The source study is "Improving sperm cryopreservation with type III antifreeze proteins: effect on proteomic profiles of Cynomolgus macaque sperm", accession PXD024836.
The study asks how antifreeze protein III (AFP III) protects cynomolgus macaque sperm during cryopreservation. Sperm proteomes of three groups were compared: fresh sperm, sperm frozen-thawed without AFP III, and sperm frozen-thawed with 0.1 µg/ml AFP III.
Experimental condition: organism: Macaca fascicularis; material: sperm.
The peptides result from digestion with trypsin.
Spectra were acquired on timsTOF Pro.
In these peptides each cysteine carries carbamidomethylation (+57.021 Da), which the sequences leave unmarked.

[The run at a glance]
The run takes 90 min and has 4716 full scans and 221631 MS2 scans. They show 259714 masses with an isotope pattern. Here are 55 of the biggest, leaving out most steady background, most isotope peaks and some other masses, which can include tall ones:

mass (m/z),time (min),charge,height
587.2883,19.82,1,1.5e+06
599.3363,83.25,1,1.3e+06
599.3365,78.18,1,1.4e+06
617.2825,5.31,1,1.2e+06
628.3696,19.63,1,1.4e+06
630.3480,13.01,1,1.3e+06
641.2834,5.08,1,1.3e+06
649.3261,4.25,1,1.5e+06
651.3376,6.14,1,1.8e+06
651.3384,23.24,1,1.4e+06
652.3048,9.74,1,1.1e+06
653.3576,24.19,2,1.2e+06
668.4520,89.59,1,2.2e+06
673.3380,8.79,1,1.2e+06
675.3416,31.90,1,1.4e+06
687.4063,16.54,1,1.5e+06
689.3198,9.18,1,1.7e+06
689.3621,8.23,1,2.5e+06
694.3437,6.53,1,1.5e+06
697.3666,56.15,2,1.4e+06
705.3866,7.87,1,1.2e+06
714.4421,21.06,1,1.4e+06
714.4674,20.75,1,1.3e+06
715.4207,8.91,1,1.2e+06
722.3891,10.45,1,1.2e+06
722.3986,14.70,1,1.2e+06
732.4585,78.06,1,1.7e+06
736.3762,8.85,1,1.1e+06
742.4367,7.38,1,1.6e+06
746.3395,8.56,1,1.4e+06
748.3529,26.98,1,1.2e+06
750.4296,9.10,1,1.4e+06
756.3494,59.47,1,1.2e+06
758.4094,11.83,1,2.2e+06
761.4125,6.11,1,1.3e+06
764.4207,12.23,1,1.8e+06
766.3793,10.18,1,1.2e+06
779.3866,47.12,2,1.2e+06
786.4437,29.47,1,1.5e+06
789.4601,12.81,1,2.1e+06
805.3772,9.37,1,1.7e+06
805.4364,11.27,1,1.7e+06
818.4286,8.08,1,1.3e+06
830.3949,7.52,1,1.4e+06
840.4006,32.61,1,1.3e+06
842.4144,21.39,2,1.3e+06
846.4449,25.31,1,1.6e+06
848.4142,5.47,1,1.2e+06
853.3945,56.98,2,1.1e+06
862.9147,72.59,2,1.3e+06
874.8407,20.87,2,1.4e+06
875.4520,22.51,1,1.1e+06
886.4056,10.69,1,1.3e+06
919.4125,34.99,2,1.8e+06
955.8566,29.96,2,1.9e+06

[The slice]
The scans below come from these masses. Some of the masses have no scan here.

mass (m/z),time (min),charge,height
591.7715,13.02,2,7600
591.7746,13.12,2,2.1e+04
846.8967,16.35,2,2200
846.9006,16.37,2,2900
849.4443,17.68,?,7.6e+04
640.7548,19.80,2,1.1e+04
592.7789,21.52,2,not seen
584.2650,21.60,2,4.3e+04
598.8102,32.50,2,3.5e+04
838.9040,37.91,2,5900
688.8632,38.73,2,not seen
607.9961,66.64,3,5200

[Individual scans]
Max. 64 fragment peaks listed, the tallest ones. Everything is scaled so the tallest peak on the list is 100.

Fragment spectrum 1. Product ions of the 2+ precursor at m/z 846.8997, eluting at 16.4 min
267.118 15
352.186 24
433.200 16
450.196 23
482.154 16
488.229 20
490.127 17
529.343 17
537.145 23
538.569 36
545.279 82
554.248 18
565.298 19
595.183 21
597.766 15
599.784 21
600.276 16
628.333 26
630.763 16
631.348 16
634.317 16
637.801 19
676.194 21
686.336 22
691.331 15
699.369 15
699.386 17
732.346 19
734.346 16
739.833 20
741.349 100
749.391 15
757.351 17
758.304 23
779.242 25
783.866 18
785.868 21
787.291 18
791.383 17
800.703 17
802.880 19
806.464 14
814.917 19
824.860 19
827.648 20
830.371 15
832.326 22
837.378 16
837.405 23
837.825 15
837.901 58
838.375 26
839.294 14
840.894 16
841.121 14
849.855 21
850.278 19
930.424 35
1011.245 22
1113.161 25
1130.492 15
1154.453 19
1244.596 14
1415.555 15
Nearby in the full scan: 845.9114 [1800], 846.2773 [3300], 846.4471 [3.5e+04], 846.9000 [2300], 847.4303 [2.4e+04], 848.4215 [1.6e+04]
Call: none found

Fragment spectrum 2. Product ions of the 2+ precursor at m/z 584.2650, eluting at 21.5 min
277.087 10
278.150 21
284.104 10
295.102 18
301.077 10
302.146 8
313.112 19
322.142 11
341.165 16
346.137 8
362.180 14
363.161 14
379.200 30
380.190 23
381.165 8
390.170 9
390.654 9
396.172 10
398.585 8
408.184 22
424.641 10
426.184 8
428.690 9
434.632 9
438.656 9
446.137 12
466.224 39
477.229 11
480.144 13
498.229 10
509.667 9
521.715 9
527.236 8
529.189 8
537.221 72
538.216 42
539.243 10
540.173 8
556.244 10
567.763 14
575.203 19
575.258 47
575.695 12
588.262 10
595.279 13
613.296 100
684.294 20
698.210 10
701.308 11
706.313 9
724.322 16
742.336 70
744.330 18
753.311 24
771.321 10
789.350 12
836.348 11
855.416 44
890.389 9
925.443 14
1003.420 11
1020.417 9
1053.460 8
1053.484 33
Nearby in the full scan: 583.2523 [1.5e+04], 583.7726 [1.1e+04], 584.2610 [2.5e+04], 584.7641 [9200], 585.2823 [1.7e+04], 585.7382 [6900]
Call: N[-17.0265]QSLEFSTMK
Reliability: weak
Alternative assignments: NQ[-17.0265]SLEFSTMK (very weak)
Peaks accounted for (best match):
y2: 278.150
y3: 379.200
y4: 466.224
y5: 613.296
y6: 742.336
y7: 855.416
b3: 313.112
b7: 789.350
b8: 890.389
y3-NH3: 362.180
y5-H2O: 595.279
y6-H2O: 724.322
y6-NH3 2+: 363.161
y8-NH3: 925.443
y9-NH3: 1053.484
y9-NH3 2+: 527.236
b3-H2O: 295.102
b4-H2O: 408.184
b5-H2O: 537.221
b5-NH3: 538.216
b6-H2O: 684.294
b7-H2O: 771.321
b9-H2O: 1003.420
prec-H2O 2+: 575.258
int SLEF: 477.229

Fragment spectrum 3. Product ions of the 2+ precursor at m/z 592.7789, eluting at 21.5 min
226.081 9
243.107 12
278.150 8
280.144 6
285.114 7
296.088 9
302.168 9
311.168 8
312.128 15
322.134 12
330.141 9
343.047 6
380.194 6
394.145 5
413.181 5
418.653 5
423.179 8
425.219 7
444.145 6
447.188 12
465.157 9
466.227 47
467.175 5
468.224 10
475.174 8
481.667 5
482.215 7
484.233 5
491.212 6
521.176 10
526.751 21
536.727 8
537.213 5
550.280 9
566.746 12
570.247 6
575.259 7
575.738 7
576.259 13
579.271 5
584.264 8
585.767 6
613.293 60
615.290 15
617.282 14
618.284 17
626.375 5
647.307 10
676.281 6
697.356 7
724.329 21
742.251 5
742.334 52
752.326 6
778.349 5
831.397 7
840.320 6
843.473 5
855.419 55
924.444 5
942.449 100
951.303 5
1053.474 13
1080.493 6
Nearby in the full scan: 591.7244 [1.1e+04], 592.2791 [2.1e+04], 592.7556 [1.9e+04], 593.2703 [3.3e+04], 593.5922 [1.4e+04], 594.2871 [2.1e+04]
Call: NQSLEFSTMK
Reliability: very strong
Alternative assignments: none
Peaks accounted for:
y2: 278.150
y4: 466.227
y5: 613.293
y6: 742.334
y7: 855.419
y8: 942.449
b2: 243.107
b3: 330.141
y6-H2O: 724.329
y8-H2O: 924.444
y9-NH3: 1053.474
y9-H2O 2+: 526.751
b2-NH3: 226.081
b3-H2O: 312.128
prec-NH3 2+: 584.264

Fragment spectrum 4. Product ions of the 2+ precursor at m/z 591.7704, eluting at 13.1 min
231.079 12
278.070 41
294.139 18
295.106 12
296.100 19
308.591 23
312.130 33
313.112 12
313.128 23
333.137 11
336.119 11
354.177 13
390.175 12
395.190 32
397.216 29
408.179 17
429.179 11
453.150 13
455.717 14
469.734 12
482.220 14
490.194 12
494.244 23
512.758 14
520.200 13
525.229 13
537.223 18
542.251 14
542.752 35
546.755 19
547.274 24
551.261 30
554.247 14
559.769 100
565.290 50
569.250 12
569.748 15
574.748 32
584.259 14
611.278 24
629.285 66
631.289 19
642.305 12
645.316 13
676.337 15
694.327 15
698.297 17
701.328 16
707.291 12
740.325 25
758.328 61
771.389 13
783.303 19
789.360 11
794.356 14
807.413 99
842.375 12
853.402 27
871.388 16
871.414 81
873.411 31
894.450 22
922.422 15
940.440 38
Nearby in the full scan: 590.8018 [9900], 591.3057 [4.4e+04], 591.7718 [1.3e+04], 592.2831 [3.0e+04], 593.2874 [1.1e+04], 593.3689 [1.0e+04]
Call: NQS[-18.0106]LEFSTM[+15.9949]K
Reliability: strong
Alternative assignments: none
Peaks accounted for:
y2: 294.139
y3: 395.190
y4: 482.220
y5: 629.285
y6: 758.328
y7: 871.414
y8: 940.440
b3: 312.130
b5: 554.247
b6: 701.328
y5-CH4SO: 565.290
y5-H2O: 611.278
y6-CH4SO: 694.327
y6-H2O: 740.325
y7-CH4SO: 807.413
y7-H2O: 853.402
y8-H2O: 922.422
b3-NH3: 295.106
b4-NH3: 408.179
b5-NH3: 537.223
b8-H2O: 871.388
prec-CH4SO 2+: 559.769
int STM[+15.9949]: 336.119

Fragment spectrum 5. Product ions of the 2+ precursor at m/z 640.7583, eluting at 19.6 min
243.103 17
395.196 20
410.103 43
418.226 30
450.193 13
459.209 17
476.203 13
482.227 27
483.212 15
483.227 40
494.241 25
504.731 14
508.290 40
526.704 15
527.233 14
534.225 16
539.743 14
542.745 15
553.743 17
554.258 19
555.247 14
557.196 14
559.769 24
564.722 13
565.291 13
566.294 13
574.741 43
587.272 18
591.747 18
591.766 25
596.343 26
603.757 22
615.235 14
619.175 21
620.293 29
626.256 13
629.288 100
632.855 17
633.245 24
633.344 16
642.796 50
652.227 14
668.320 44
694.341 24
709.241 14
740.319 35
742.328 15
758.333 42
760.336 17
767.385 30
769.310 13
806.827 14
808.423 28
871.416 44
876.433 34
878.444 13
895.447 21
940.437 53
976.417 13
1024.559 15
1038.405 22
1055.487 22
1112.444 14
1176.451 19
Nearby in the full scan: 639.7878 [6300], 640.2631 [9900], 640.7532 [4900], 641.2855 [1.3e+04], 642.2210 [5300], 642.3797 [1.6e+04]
Relative to scan 4, the neutral mass is about 97.98 Da heavier. The peaks in common include that scan's y3, y4, y5, y6 and y7. Moved by the same mass: that scan's b3 to 410.103, b5 to 652.227, y8 to 1038.405.
Call: NQS[+79.9663]LEFSTM[+15.9949]K
Reliability: very strong
Alternative assignments: none
Peaks accounted for:
y3: 395.196
y4: 482.227
y5: 629.288
y6: 758.333
y7: 871.416
y8: 1038.405
b2: 243.103
b3: 410.103
b5: 652.227
y4-CH4SO: 418.226
y5-CH4SO: 565.291
y6-H2O: 740.319
y8-H3PO4: 940.437
y9-H2O 2+: 574.741
b5-H3PO4: 554.258
prec-H3PO4 2+: 591.766
int S[+79.9663]LEF: 557.196

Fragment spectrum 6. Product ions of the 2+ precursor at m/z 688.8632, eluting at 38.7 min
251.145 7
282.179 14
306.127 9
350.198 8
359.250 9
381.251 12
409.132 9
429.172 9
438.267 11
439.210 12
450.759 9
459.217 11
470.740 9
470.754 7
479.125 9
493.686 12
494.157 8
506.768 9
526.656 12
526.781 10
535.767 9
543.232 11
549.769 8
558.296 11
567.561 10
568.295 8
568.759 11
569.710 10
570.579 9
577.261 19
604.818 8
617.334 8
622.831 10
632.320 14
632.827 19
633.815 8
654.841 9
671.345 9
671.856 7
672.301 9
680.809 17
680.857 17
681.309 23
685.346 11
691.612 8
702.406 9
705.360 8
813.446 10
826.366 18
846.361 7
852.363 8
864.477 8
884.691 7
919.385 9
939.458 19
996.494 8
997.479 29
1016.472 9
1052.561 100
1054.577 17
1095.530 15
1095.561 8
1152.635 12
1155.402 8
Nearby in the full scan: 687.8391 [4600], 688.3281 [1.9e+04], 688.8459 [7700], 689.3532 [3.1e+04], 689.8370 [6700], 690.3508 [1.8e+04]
Call: LPAVGIGCVAYEK
Reliability: moderate
Alternative assignments: none
Peaks accounted for:
y3: 439.210
y7: 826.366
y8: 939.458
y9: 996.494
y10: 1095.561
y12 2+: 632.320
b3: 282.179
b4: 381.251
b5: 438.267

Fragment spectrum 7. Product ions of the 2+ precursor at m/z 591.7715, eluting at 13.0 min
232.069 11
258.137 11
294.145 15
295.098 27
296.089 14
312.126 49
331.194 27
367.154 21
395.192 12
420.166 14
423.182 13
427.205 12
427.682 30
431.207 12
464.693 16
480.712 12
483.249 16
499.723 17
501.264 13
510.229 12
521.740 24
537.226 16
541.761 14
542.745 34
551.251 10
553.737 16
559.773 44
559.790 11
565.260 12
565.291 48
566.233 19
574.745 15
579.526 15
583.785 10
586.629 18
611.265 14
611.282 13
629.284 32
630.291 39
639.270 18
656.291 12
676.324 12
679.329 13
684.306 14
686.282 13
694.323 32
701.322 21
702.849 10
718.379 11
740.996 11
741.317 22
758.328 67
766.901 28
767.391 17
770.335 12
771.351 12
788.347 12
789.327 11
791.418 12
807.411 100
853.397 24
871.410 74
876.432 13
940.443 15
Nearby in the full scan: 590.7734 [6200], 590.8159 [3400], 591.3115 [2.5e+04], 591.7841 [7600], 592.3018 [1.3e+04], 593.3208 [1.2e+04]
The same precursor as scan 4 and at about the same time. Shared peaks include scan 4's b3, b6, y2, y3, y5, y6, y7 and y8.
Call: NQS[-18.0106]LEFSTM[+15.9949]K
Reliability: strong
Alternative assignments: none
Peaks accounted for:
y2: 294.145
y3: 395.192
y5: 629.284
y6: 758.328
y7: 871.410
y8: 940.443
b3: 312.126
b6: 701.322
b7: 788.347
y3-CH4SO: 331.194
y5-CH4SO: 565.291
y5-H2O: 611.282
y7-CH4SO: 807.411
y7-H2O: 853.397
y7-H2O 2+: 427.205
y8-CH4SO: 876.432
b3-NH3: 295.098
b5-NH3: 537.226
b7-H2O: 770.335
prec-CH4SO 2+: 559.773

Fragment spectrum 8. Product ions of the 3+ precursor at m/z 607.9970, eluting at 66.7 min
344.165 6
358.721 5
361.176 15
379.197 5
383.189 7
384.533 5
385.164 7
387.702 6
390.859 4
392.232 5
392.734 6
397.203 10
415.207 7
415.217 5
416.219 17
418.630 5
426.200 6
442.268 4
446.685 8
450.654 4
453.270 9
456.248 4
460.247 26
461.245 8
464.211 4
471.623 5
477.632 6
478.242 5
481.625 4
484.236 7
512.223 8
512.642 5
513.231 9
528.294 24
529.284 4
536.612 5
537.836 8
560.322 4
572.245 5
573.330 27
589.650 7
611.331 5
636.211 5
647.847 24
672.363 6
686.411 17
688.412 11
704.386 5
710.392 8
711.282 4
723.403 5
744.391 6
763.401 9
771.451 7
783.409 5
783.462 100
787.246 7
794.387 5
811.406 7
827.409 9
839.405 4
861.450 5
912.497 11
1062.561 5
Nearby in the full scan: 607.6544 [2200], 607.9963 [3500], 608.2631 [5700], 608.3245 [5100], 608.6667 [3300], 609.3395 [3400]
Call: TVDVLPEGVEPLLVEGR
Reliability: very strong
Alternative assignments: none
Peaks accounted for:
y3: 361.176
y4: 460.247
y5: 573.330
y6: 686.411
y7: 783.462
y7 2+: 392.232
y8: 912.497
y12 2+: 647.847
y13 2+: 704.386
b4: 415.217
b5: 528.294
b8: 811.406
b4-H2O: 397.203
a8: 783.409
int PEGV: 383.189

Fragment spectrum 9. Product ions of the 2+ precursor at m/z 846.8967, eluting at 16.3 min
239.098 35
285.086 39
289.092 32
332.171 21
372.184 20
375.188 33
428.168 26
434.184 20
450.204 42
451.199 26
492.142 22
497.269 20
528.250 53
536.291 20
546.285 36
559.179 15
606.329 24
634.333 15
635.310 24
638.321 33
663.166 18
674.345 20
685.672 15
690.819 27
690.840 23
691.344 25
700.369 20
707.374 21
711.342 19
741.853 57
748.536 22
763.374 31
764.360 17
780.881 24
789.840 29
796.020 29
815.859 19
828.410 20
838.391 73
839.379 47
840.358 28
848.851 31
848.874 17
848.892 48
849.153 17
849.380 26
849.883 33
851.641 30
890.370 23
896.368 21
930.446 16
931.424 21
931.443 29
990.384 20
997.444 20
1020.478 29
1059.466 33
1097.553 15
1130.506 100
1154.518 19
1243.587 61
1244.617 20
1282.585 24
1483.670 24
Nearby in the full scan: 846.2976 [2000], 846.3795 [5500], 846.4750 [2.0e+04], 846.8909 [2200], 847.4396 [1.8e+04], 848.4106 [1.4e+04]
Call: NPTHLAQ[+0.9840]QQEPWSR
Reliability: very weak
Alternative assignments: none
Peaks accounted for:
y7: 930.446
y8: 1059.466
y9: 1130.506
y10: 1243.587
y11 2+: 690.840
b4: 450.204
b6: 634.333
b7: 763.374
y4-NH3: 528.250
y13-H2O 2+: 780.881
a6: 606.329
prec-NH3 2+: 838.391
y11 2+ 13C: 691.344

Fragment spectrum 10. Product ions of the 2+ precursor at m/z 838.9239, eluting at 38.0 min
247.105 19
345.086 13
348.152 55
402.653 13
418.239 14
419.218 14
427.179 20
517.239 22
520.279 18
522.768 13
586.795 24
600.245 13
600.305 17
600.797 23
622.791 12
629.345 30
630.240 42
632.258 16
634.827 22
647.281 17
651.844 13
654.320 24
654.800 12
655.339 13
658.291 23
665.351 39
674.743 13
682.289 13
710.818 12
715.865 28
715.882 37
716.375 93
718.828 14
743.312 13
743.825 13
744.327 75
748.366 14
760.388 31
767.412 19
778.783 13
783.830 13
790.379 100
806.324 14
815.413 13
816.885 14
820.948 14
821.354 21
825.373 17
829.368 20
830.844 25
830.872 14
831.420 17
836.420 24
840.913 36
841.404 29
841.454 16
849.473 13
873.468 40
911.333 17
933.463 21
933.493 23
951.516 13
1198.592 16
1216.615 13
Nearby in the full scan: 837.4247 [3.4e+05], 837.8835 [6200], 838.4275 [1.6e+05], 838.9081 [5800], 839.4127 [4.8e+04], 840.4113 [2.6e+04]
Call: LAHHLGMIAGGTGITPM
Reliability: moderate
Alternative assignments: none
Peaks accounted for:
y2: 247.105
y3: 348.152
b6: 629.345
b7: 760.388
b8: 873.468
b13: 1216.615
b14 2+: 665.351
b15 2+: 715.882
b13-H2O: 1198.592

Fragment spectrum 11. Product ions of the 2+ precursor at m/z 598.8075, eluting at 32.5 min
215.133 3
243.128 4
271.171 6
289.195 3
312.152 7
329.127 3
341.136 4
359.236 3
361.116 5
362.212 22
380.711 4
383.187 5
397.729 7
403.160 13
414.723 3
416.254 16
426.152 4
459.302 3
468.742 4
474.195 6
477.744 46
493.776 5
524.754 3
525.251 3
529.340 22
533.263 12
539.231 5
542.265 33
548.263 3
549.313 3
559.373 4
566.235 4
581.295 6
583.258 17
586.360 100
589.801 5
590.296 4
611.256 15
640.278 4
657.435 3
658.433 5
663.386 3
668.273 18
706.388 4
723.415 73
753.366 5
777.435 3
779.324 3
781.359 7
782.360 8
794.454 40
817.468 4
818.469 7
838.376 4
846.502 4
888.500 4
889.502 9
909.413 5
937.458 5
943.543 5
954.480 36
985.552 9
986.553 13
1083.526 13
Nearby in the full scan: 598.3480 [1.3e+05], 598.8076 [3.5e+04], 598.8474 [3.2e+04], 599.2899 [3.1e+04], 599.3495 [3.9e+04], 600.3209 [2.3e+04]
Call: IECAHGIGAIR
Reliability: very strong
Alternative assignments: none
Peaks accounted for:
y3: 359.236
y4: 416.254
y5: 529.340
y6: 586.360
y7: 723.415
y7 2+: 362.212
y8: 794.454
y8 2+: 397.729
y9: 954.480
y9 2+: 477.744
y10: 1083.526
y10 2+: 542.265
b2: 243.128
b3: 403.160
b4: 474.195
b5: 611.256
b6: 668.273
b7: 781.359
b8: 838.376
b9: 909.413
y2-NH3: 271.171
y7-NH3: 706.388
y8-NH3: 777.435
y9-NH3: 937.458
y10-H2O 2+: 533.263
a2: 215.133
a5: 583.258
a6: 640.278
a7: 753.366
prec-H2O 2+: 589.801
prec-NH3 2+: 590.296
int ECA: 361.116
int CAHG: 426.152

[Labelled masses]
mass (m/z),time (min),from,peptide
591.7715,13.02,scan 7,NQS[-18.0106]LEFSTM[+15.9949]K
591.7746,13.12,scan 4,NQS[-18.0106]LEFSTM[+15.9949]K
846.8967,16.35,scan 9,NPTHLAQ[+0.9840]QQEPWSR (only a guess)
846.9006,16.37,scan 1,not assigned
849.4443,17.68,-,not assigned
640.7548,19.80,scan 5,NQS[+79.9663]LEFSTM[+15.9949]K
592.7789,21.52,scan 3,NQSLEFSTMK
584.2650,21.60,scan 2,N[-17.0265]QSLEFSTMK (uncertain)
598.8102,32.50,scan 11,IECAHGIGAIR
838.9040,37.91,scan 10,LAHHLGMIAGGTGITPM (uncertain)
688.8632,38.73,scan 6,LPAVGIGCVAYEK (uncertain)
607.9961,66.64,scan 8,TVDVLPEGVEPLLVEGR